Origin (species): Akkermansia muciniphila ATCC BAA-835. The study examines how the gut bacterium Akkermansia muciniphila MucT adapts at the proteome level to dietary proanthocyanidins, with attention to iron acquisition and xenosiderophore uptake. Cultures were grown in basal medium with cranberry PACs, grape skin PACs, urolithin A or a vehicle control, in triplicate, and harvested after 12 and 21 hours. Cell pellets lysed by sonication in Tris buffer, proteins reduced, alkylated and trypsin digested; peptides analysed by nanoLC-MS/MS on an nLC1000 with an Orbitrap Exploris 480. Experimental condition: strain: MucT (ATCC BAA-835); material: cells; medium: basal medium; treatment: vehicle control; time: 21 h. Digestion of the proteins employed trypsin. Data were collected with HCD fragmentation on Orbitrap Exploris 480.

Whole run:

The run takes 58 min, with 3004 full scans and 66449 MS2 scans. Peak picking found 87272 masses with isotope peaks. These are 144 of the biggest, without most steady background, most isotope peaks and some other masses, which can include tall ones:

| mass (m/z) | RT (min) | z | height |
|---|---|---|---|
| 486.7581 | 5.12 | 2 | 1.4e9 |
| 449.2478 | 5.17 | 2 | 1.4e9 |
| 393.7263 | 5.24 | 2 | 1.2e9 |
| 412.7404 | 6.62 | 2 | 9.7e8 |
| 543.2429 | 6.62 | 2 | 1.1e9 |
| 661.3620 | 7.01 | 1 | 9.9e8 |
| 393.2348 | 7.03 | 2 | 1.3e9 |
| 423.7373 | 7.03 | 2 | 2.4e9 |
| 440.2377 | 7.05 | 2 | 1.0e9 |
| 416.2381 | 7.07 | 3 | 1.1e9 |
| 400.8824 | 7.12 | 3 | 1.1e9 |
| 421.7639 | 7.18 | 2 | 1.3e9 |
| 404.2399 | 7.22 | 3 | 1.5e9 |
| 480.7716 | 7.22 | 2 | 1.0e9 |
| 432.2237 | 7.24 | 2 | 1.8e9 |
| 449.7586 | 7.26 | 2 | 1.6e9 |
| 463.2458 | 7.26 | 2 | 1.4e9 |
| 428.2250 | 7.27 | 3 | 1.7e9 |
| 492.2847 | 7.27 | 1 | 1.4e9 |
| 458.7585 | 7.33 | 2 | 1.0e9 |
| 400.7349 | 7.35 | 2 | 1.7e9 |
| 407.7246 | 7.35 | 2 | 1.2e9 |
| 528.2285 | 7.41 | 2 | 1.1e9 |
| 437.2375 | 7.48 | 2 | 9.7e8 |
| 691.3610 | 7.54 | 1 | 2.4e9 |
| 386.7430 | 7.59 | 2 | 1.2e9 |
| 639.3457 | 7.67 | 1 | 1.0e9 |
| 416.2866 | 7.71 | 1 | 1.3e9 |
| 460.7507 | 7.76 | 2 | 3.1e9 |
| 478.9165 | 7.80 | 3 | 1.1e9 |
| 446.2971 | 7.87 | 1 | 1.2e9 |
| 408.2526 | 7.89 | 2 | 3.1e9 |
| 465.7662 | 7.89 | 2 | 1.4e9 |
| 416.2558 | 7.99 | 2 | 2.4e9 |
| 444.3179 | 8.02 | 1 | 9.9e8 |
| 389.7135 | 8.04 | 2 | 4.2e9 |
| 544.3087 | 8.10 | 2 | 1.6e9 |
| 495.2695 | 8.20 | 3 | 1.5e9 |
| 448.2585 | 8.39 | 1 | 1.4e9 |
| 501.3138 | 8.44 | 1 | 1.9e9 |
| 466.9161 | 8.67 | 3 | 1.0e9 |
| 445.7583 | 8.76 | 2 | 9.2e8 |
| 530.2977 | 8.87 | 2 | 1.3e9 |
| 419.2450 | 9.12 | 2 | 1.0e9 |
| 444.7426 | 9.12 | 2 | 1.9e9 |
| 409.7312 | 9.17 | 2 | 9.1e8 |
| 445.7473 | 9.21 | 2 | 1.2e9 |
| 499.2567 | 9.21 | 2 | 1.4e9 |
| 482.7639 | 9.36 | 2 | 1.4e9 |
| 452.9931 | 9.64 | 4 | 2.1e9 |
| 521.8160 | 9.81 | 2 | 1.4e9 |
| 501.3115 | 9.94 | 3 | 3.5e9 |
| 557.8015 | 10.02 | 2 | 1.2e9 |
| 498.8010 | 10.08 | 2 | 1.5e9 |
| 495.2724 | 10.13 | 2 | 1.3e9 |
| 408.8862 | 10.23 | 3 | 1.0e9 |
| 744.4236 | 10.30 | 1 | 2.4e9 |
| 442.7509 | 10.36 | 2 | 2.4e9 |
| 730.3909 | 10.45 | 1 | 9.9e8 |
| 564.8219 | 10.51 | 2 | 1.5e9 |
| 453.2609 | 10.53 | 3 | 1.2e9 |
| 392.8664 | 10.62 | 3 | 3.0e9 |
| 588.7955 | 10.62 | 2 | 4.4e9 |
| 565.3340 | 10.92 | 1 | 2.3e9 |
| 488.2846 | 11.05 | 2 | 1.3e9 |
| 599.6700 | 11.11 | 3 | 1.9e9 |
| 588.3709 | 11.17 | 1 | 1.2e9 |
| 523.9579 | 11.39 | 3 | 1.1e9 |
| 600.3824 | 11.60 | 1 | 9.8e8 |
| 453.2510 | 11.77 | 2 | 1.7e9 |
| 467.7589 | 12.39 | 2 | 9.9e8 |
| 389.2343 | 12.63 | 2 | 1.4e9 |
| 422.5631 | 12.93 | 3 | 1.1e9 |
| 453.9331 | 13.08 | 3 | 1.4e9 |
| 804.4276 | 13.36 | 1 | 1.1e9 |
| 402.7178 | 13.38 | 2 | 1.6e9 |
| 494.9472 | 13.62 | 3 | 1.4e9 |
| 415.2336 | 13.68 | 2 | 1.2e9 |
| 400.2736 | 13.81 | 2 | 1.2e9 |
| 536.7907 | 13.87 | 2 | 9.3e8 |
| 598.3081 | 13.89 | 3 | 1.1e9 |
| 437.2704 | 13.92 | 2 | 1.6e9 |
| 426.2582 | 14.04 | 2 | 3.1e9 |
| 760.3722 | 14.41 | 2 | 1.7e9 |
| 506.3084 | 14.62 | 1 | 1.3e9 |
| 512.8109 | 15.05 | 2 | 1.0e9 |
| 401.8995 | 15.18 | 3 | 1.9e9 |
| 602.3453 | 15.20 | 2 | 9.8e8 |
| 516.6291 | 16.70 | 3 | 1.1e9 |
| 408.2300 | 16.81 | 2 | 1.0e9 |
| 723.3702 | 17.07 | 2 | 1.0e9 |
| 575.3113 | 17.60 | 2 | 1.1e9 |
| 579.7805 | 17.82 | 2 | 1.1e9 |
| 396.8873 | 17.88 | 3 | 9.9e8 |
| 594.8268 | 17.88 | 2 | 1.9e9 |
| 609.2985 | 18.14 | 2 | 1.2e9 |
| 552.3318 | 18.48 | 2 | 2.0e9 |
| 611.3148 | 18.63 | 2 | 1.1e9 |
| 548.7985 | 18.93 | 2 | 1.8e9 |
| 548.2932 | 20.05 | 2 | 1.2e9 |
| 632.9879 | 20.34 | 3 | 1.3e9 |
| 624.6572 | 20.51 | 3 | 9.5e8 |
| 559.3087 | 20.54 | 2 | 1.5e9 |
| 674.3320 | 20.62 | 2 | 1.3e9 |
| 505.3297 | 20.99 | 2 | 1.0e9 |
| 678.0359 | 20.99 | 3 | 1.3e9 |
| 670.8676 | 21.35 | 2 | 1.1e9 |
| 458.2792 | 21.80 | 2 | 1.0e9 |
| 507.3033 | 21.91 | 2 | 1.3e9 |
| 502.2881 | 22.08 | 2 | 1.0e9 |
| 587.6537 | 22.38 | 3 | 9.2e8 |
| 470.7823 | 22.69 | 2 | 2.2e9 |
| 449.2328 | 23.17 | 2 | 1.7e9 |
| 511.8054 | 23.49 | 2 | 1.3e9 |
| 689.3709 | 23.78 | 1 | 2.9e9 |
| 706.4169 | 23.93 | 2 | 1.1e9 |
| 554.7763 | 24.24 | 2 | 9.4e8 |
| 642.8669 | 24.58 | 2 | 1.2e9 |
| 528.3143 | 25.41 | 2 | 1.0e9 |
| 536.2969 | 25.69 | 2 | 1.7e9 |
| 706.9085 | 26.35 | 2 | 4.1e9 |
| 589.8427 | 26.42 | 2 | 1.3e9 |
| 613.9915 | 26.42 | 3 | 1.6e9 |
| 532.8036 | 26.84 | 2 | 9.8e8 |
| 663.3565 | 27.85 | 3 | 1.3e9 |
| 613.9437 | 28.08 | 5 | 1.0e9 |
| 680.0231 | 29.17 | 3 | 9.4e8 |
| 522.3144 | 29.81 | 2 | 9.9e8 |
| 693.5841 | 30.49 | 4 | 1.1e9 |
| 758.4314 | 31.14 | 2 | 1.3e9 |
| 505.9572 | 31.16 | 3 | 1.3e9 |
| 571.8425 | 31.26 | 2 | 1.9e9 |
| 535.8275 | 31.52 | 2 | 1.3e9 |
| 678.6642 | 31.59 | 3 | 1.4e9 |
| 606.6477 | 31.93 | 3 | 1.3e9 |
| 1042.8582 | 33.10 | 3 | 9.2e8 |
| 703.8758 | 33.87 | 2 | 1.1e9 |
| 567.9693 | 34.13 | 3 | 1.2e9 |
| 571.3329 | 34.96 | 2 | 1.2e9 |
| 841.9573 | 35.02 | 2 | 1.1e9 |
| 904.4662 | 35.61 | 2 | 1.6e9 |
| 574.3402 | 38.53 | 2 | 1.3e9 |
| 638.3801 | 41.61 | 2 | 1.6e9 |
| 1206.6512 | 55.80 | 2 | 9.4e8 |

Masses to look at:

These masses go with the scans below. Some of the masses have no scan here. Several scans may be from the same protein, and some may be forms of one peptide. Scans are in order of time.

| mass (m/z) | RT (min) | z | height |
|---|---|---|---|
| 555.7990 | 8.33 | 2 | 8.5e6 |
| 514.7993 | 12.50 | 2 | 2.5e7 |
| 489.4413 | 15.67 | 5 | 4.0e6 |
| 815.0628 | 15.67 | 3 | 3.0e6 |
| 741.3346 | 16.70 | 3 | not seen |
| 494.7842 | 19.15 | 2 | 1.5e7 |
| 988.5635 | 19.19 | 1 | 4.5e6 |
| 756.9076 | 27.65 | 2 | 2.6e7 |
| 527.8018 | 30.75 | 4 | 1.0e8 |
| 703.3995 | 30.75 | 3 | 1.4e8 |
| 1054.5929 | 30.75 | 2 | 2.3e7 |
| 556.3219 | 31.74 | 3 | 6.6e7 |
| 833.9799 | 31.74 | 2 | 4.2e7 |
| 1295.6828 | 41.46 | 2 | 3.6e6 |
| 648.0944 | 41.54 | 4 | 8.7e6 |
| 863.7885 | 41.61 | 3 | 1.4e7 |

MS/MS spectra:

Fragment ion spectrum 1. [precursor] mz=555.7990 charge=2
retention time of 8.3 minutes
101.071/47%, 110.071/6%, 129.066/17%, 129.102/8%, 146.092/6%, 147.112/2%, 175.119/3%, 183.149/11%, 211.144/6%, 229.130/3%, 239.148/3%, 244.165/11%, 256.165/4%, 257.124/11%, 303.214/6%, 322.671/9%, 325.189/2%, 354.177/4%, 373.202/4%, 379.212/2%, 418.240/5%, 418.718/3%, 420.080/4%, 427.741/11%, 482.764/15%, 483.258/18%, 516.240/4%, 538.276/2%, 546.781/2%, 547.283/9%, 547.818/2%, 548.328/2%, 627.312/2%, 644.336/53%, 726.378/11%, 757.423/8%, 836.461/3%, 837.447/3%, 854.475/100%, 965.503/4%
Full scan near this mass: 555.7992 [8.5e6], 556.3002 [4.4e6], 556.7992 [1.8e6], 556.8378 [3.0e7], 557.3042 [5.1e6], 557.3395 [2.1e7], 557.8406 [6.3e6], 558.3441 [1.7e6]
Annotated peaks: 147.112 [y(1)] | 303.214 [y(2)] | 418.240 [y(3)] | 547.283 [y(4)] | 644.336 [y(5)] | 322.671 [y(5)++] | 757.423 [y(6)] | 379.212 [y(6)++] | 854.475 [y(7)] | 427.741 [y(7)++] | 129.066 [b(2)] | 257.124 [b(3)] | 354.177 [b(4)] | 129.102 [y(1)-H2O] | 627.312 [y(5)-NH3] | 836.461 [y(7)-H2O] | 837.447 [y(7)-NH3] | 965.503 [y(8)-NH3] | 482.764 [y(8)-H2O++] | 483.258 [y(8)-NH3++] | 101.071 [a(2)] | 229.130 [a(3)] | 183.149 [internal PL-CO] | 211.144 [internal PL]
Sequence: GAQPLPEDRK
Chance of being right: 0.99
From: Sec-independent protein translocase protein TatC (tatC, B2UN92)

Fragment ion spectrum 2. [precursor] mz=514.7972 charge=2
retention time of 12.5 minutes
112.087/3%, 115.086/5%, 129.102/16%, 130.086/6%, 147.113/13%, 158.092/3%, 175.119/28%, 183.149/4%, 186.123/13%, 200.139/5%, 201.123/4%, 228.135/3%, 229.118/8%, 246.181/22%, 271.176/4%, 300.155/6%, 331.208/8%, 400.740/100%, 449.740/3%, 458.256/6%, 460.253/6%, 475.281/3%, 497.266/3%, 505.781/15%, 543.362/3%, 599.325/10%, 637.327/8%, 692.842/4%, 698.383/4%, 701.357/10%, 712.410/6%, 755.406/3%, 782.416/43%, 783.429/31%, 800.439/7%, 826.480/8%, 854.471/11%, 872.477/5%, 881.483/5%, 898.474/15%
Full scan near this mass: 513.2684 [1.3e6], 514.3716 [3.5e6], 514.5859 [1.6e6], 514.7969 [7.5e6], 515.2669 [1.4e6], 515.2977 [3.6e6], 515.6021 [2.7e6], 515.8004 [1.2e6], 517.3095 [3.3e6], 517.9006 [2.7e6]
Annotated peaks: 175.119 [y(1)] | 331.208 [y(3)] | 460.253 [y(4)] | 400.740 [y(7)++] | 458.256 [y(8)++] | 229.118 [b(2)] | 300.155 [b(3)] | 698.383 [b(6)] | 755.406 [b(7)] | 854.471 [b(8)] | 158.092 [y(1)-NH3] | 599.325 [y(5)-NH3] | 712.410 [y(6)-NH3] | 898.474 [y(8)-NH3] | 449.740 [y(8)-NH3++] | 201.123 [a(2)] | 826.480 [a(8)] | 112.087 [immonium R-NH3]
Sequence: LDAIREGVR
Chance of being right: 0.99
From: NADH-quinone oxidoreductase subunit L (CXT95_03730, A0A2N8IF37)

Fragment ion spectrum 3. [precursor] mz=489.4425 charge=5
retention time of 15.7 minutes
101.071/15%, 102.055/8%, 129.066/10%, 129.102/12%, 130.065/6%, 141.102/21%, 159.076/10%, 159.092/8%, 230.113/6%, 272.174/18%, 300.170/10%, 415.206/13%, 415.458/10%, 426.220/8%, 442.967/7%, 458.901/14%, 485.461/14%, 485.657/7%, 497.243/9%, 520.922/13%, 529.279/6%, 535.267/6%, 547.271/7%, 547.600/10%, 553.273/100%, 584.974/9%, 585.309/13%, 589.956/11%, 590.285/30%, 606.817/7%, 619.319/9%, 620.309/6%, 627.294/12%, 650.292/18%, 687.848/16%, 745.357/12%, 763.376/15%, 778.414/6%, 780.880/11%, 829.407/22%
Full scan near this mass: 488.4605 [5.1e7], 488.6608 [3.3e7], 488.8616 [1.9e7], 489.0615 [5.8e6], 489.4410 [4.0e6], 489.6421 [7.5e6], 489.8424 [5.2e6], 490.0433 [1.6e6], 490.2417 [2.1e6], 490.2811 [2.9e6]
Annotated peaks: 426.220 [y(4)] | 619.319 [y(11)++] | 687.848 [y(12)++] | 458.901 [y(12)+++] | 745.357 [y(13)++] | 497.243 [y(13)+++] | 780.880 [y(14)++] | 520.922 [y(14)+++] | 829.407 [y(15)++] | 553.273 [y(15)+++] | 300.170 [b(2)] | 529.279 [b(5)] | 272.174 [a(2)] | 129.066 [internal GA] | 159.076 [internal TG] | 230.113 [internal TGA] | 101.071 [immonium Q] | 102.055 [immonium E] | 159.092 [immonium W]
Sequence: LWTGAEQPADHLRYGQGHGHGR
Chance of being right: 0.90
From: Pre-heme d1 synthase (Amuc_0791, B2UQ90)

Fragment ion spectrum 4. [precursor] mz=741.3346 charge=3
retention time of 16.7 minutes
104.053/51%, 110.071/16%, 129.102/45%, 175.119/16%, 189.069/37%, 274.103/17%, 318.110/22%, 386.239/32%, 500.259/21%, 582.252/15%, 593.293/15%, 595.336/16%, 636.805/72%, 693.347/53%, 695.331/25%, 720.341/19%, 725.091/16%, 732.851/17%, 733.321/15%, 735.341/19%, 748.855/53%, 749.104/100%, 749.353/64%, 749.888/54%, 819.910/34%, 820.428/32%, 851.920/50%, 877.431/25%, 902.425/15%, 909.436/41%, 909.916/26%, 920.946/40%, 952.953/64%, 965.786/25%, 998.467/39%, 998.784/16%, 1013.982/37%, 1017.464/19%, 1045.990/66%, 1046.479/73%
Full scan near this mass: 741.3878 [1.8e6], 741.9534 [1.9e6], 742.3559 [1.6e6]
Annotated peaks: 175.119 [y(1)] | 500.259 [y(9)++] | 593.293 [y(11)++] | 636.805 [y(12)++] | 693.347 [y(13)++] | 749.888 [y(14)++] | 851.920 [y(16)++] | 909.436 [y(17)++] | 952.953 [y(18)++] | 1017.464 [y(19)++] | 1045.990 [y(20)++] | 189.069 [b(2)] | 318.110 [b(3)] | 877.431 [y(17)-CH4SO++] | 920.946 [y(18)-CH4SO++] | 1013.982 [y(20)-CH4SO++] | 735.341 [prec-H2O+++] | 274.103 [internal GES] | 104.053 [immonium M]
Sequence: MGESDGM[+15.9949]LISADRNPNTNGAR
Chance of being right: 0.99
From: NADH-quinone oxidoreductase subunit L (CXT95_03730, A0A2N8IF37)

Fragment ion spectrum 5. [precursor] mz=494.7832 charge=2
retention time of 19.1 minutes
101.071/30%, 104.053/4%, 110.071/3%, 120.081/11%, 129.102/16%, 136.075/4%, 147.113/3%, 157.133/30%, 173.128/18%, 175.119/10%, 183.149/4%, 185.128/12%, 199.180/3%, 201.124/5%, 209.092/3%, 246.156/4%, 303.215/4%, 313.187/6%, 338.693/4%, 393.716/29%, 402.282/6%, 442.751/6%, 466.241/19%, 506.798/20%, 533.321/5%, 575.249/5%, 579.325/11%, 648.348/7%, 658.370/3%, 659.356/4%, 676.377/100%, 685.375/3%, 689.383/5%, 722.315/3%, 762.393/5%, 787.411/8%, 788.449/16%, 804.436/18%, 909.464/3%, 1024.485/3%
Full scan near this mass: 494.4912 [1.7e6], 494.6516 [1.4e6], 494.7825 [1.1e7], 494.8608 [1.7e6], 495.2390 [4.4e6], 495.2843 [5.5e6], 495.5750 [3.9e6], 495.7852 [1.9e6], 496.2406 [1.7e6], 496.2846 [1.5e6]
Annotated peaks: 175.119 [y(1)] | 246.156 [y(2)] | 466.241 [y(4)] | 579.325 [y(5)] | 676.377 [y(6)] | 338.693 [y(6)++] | 804.436 [y(7)] | 185.128 [b(2)] | 313.187 [b(3)] | 659.356 [y(6)-NH3] | 787.411 [y(7)-NH3] | 157.133 [a(2)] | 101.071 [immonium Q] | 136.075 [immonium Y]
Sequence: AIQPIGYAR
Chance of being right: 0.99
From: NADH-quinone oxidoreductase subunit L (CXT95_03730, A0A2N8IF37)
Further peaks fit a co-eluting peptide: KMEADFNDMVKR [z=3] - 303.215 [y(2)] | 402.282 [y(3)] | 533.321 [y(4)] | 575.249 [b(5)] | 648.348 [y(5)] | 722.315 [b(6)] | 762.393 [y(6)] | 909.464 [y(7)] | 1024.485 [y(8)]

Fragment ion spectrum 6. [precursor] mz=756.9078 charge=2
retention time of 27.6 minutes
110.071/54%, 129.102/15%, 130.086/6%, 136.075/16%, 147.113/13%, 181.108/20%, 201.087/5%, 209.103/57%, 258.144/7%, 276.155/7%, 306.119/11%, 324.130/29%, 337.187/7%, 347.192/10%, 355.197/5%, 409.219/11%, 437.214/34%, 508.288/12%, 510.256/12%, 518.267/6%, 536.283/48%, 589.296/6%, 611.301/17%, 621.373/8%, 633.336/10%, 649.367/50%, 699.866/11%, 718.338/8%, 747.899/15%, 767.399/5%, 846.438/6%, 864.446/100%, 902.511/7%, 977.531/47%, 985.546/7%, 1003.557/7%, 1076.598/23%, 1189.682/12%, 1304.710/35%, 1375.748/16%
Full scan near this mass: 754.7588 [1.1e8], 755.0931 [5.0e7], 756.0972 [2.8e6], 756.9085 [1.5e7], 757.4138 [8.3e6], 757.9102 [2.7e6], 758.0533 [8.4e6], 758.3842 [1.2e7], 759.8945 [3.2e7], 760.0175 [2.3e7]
Annotated peaks: 147.113 [y(1)] | 276.155 [y(2)] | 347.192 [y(3)] | 510.256 [y(4)] | 611.301 [y(5)] | 767.399 [y(7)] | 864.446 [y(8)] | 977.531 [y(9)] | 1076.598 [y(10)] | 1189.682 [y(11)] | 1304.710 [y(12)] | 1375.748 [y(13)] | 209.103 [b(2)] | 324.130 [b(3)] | 437.214 [b(4)] | 536.283 [b(5)] | 649.367 [b(6)] | 902.511 [b(9)] | 1003.557 [b(10)] | 129.102 [y(1)-H2O] | 130.086 [y(1)-NH3] | 258.144 [y(2)-H2O] | 846.438 [y(8)-H2O] | 306.119 [b(3)-H2O] | 518.267 [b(5)-H2O] | 985.546 [b(10)-H2O] | 181.108 [a(2)] | 409.219 [a(4)] | 508.288 [a(5)] | 621.373 [a(6)] | 747.899 [prec-H2O++] | 201.087 [internal AE] | 355.197 [internal PGVT] | 589.296 [internal PGVTYA] | 110.071 [immonium H] | 136.075 [immonium Y]
Sequence: HADLVLPGVTYAEK
Chance of being right: 0.99
From: NADH-quinone oxidoreductase subunit L (CXT95_03730, A0A2N8IF37)

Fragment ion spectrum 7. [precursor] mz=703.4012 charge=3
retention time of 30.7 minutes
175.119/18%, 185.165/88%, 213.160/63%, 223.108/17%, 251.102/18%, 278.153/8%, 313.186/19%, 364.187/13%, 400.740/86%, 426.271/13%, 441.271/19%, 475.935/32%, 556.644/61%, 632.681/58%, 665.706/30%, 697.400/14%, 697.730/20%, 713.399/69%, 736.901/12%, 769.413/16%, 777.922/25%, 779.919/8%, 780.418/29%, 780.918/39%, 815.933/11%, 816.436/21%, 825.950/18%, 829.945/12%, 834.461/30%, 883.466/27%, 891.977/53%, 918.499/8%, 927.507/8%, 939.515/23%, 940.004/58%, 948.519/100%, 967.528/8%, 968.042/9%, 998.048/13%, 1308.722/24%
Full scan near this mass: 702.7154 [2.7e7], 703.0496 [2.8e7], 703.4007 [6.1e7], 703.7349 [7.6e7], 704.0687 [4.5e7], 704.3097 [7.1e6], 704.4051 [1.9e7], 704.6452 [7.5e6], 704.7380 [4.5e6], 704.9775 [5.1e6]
Relative to scan 2, the neutral mass is about 1079.60 Da heavier. Shared peaks include scan 2's y(1) and y(7)++. Moved by the same mass, divided by the ion's charge: that scan's b(2) to 1308.722 (b(12) here), y(8)++ to 998.048 (y(18)++ here).
Annotated peaks: 175.119 [y(1)] | 400.740 [y(7)++] | 713.399 [y(13)++] | 777.922 [y(14)++] | 834.461 [y(15)++] | 891.977 [y(16)++] | 948.519 [y(17)++] | 632.681 [y(17)+++] | 998.048 [y(18)++] | 665.706 [y(18)+++] | 213.160 [b(2)] | 441.271 [b(4)] | 1308.722 [b(12)] | 769.413 [y(14)-NH3++] | 825.950 [y(15)-NH3++] | 883.466 [y(16)-NH3++] | 939.515 [y(17)-H2O++] | 940.004 [y(17)-NH3++] | 185.165 [a(2)] | 697.400 [prec-H2O+++] | 697.730 [prec-NH3+++]
Sequence: LVLDIEPGSRLDAIREGVR
Chance of being right: 0.90
From: NADH-quinone oxidoreductase subunit L (CXT95_03730, A0A2N8IF37)

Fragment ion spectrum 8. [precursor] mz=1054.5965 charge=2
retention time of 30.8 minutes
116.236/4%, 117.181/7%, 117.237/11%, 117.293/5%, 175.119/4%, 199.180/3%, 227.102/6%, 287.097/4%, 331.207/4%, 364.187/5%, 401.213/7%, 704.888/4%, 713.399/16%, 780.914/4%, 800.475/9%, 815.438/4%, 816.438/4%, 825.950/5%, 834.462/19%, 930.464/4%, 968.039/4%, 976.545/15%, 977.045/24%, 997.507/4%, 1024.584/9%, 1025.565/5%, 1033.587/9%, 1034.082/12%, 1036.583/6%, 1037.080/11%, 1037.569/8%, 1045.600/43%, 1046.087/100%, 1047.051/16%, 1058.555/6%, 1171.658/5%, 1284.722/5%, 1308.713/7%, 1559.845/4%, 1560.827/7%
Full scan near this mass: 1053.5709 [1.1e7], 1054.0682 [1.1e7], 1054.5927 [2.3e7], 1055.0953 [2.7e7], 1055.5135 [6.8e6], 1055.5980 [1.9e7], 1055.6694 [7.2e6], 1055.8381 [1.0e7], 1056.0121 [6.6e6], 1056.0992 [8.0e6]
Same neutral mass as scan 7, in a different charge state and at about the same time. Recurring here: scan 7's b(12), y(1), y(13)++ and y(15)++.
Annotated peaks: 175.119 [y(1)] | 331.207 [y(3)] | 800.475 [y(7)] | 713.399 [y(13)++] | 834.462 [y(15)++] | 1308.713 [b(12)] | 704.888 [y(13)-NH3++] | 825.950 [y(15)-NH3++] | 1046.087 [prec-NH3++] | 227.102 [internal EP]
Sequence: LVLDIEPGSRLDAIREGVR
Chance of being right: 0.90
From: NADH-quinone oxidoreductase subunit L (CXT95_03730, A0A2N8IF37)
Further peaks fit a co-eluting peptide: DNGYWTSLLKDSQAKPER [z=2] - 287.097 [b(3)] | 401.213 [y(3)] | 815.438 [y(7)] | 930.464 [y(8)] | 1058.555 [y(9)] | 1284.722 [y(11)]

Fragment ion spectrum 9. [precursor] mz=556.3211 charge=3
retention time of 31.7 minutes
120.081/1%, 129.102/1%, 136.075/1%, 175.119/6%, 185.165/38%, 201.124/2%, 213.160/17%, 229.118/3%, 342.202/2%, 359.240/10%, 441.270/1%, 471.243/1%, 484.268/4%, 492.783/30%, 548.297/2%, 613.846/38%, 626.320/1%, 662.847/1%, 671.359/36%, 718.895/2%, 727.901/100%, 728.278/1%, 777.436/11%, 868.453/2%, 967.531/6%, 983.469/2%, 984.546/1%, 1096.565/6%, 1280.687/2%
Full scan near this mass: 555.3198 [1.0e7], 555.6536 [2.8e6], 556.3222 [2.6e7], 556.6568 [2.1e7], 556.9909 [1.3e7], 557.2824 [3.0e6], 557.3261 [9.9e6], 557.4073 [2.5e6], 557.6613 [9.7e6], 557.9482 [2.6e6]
Compared with scan 8, this peptide measures about 441.24 Da lighter. Shared peaks include scan 8's y(1). Shifted by that mass, divided by the ion's charge: scan 8's y(7) to 359.240 (y(3) here), y(13)++ to 492.783 (y(9)++ here), y(15)++ to 613.846 (y(11)++ here).
Annotated peaks: 175.119 [y(1)] | 359.240 [y(3)] | 492.783 [y(9)++] | 613.846 [y(11)++] | 671.359 [y(12)++] | 727.901 [y(13)++] | 777.436 [y(14)++] | 213.160 [b(2)] | 441.270 [b(4)] | 967.531 [y(9)-NH3] | 484.268 [y(9)-NH3++] | 1096.565 [y(10)-NH3] | 548.297 [y(10)-H2O++] | 662.847 [y(12)-NH3++] | 718.895 [y(13)-H2O++] | 185.165 [a(2)] | 201.124 [internal LD-CO] | 229.118 [internal LD] | 342.202 [internal LDI] | 471.243 [internal LDIE]
Sequence: LVLDIEPGSRLDAIR
Chance of being right: 0.99
From: NADH-quinone oxidoreductase subunit L (CXT95_03730, A0A2N8IF37)

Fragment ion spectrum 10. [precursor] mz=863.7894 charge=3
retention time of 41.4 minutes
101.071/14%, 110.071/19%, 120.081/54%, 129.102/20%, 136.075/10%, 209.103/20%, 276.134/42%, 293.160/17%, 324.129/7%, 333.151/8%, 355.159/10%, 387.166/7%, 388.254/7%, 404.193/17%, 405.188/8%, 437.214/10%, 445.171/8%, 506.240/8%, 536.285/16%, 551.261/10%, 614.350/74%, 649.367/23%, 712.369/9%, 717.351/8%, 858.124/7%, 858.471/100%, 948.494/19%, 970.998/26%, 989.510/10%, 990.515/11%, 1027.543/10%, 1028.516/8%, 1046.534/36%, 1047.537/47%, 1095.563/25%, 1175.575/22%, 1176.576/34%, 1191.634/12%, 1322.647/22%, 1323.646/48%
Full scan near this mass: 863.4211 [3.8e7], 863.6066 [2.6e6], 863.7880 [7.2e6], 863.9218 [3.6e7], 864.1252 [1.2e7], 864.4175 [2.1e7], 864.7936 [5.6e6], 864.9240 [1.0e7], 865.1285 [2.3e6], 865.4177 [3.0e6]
Relative to scan 6, this peptide measures about 1076.55 Da heavier. The peaks in common include scan 6's b(2), b(3), b(4), b(5) and b(6).
Annotated peaks: 948.494 [y(9)] | 1095.563 [y(10)] | 712.369 [y(13)++] | 970.998 [y(18)++] | 1027.543 [y(19)++] | 209.103 [b(2)] | 324.129 [b(3)] | 437.214 [b(4)] | 536.285 [b(5)] | 649.367 [b(6)] | 110.071 [immonium H] | 120.081 [immonium F] | 136.075 [immonium Y]
Sequence: HADLVLPGVTYAEKFGTMINVTGR
Chance of being right: 0.90
From: NADH-quinone oxidoreductase subunit L (CXT95_03730, A0A2N8IF37)
Further peaks fit a co-eluting peptide: AGFQFEGMPFPEQLK [z=2] - 276.134 [b(3)] | 388.254 [y(3)] | 404.193 [b(4)] | 551.261 [b(5)] | 614.350 [y(5)] | 858.471 [y(7)] | 989.510 [y(8)] | 1046.534 [y(9)] | 1175.575 [y(10)] | 1322.647 [y(11)]

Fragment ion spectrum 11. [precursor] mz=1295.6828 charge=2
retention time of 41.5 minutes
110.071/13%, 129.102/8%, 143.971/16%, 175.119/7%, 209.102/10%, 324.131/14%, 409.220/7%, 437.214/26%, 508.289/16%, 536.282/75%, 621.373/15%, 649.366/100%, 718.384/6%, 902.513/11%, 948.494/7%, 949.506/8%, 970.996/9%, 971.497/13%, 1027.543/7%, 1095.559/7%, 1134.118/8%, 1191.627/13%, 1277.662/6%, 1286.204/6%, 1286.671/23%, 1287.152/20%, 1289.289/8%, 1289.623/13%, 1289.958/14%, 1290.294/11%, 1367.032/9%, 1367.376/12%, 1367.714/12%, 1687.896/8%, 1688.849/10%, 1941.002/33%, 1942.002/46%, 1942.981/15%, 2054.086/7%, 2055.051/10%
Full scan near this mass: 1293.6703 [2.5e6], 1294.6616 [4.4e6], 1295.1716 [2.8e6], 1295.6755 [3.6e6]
Annotated peaks: 175.119 [y(1)] | 948.494 [y(9)] | 1095.559 [y(10)] | 1941.002 [y(18)] | 970.996 [y(18)++] | 2054.086 [y(19)] | 1027.543 [y(19)++] | 209.102 [b(2)] | 324.131 [b(3)] | 437.214 [b(4)] | 536.282 [b(5)] | 649.366 [b(6)] | 902.513 [b(9)] | 409.220 [a(4)] | 508.289 [a(5)] | 621.373 [a(6)] | 1286.671 [prec-NH3++] | 110.071 [immonium H] | 949.506 [y(9) M+1] | 971.497 [y(18)++ M+1] | 1942.002 [y(18) M+1]
Sequence: HADLVLPGVTYAEKFGTMINVTGR picked at isotope +1
Chance of being right: 0.90
From: NADH-quinone oxidoreductase subunit L (CXT95_03730, A0A2N8IF37)

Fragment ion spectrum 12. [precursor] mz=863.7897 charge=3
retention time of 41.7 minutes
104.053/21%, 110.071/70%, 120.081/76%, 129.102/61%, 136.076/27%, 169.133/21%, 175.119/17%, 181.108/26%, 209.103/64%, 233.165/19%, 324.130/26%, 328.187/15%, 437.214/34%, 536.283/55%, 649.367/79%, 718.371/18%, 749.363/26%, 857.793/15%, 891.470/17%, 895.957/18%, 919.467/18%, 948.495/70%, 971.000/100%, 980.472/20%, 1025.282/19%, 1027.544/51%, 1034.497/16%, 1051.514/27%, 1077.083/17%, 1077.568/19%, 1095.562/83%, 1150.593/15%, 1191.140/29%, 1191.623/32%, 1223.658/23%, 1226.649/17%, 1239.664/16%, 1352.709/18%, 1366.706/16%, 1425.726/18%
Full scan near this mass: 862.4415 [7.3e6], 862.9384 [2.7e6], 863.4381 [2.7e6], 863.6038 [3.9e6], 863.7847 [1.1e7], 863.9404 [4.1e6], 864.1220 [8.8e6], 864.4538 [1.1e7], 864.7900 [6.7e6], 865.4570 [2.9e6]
The same precursor as scan 10 and at about the same time. Shared peaks include scan 10's b(3), b(4), b(5), b(6), y(9), y(10), y(18)++ and y(19)++.
Annotated peaks: 175.119 [y(1)] | 891.470 [y(8)] | 948.495 [y(9)] | 1095.562 [y(10)] | 1223.658 [y(11)] | 1352.709 [y(12)] | 971.000 [y(18)++] | 1027.544 [y(19)++] | 1077.083 [y(20)++] | 1191.140 [y(22)++] | 1226.649 [y(23)++] | 209.103 [b(2)] | 324.130 [b(3)] | 437.214 [b(4)] | 536.283 [b(5)] | 649.367 [b(6)] | 1366.706 [b(13)] | 181.108 [a(2)] | 857.793 [prec-H2O+++] | 328.187 [internal DLV] | 104.053 [immonium M] | 110.071 [immonium H] | 120.081 [immonium F] | 136.076 [immonium Y]
Sequence: HADLVLPGVTYAEKFGTMINVTGR
Chance of being right: 0.99
From: NADH-quinone oxidoreductase subunit L (CXT95_03730, A0A2N8IF37)

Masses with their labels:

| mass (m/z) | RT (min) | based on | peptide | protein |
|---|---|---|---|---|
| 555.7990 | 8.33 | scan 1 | GAQPLPEDRK | tatC |
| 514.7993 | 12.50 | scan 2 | LDAIREGVR | NADH-quinone oxidoreductase subunit L (A0A2N8IF37) |
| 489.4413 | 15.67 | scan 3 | LWTGAEQPADHLRYGQGHGHGR | Pre-heme d1 synthase (B2UQ90) |
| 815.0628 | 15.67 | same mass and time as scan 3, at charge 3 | LWTGAEQPADHLRYGQGHGHGR | Pre-heme d1 synthase (B2UQ90) |
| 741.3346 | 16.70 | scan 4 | MGESDGM[+15.9949]LISADRNPNTNGAR | NADH-quinone oxidoreductase subunit L (A0A2N8IF37) |
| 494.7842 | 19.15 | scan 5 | AIQPIGYAR | NADH-quinone oxidoreductase subunit L (A0A2N8IF37) |
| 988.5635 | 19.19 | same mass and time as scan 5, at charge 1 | AIQPIGYAR | NADH-quinone oxidoreductase subunit L (A0A2N8IF37) |
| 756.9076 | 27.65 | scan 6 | HADLVLPGVTYAEK | NADH-quinone oxidoreductase subunit L (A0A2N8IF37) |
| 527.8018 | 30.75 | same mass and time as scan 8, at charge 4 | LVLDIEPGSRLDAIREGVR | NADH-quinone oxidoreductase subunit L (A0A2N8IF37) |
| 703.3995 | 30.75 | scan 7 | LVLDIEPGSRLDAIREGVR | NADH-quinone oxidoreductase subunit L (A0A2N8IF37) |
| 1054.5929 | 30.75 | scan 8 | LVLDIEPGSRLDAIREGVR | NADH-quinone oxidoreductase subunit L (A0A2N8IF37) |
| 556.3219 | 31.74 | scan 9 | LVLDIEPGSRLDAIR | NADH-quinone oxidoreductase subunit L (A0A2N8IF37) |
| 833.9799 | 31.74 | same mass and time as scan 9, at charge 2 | LVLDIEPGSRLDAIR | NADH-quinone oxidoreductase subunit L (A0A2N8IF37) |
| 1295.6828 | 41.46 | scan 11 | HADLVLPGVTYAEKFGTMINVTGR picked at isotope +1 | NADH-quinone oxidoreductase subunit L (A0A2N8IF37) |
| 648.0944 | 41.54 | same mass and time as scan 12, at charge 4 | HADLVLPGVTYAEKFGTMINVTGR | NADH-quinone oxidoreductase subunit L (A0A2N8IF37) |
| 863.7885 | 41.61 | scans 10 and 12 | HADLVLPGVTYAEKFGTMINVTGR | NADH-quinone oxidoreductase subunit L (A0A2N8IF37) |

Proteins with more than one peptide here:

- Scans 2, 4, 5, 6, 7, 8, 9, 10, 11 and 12: 7 peptides of NADH-quinone oxidoreductase subunit L (CXT95_03730, A0A2N8IF37). These scans cover residues 384-423, 468-491 and 498-506 of its 578 residues.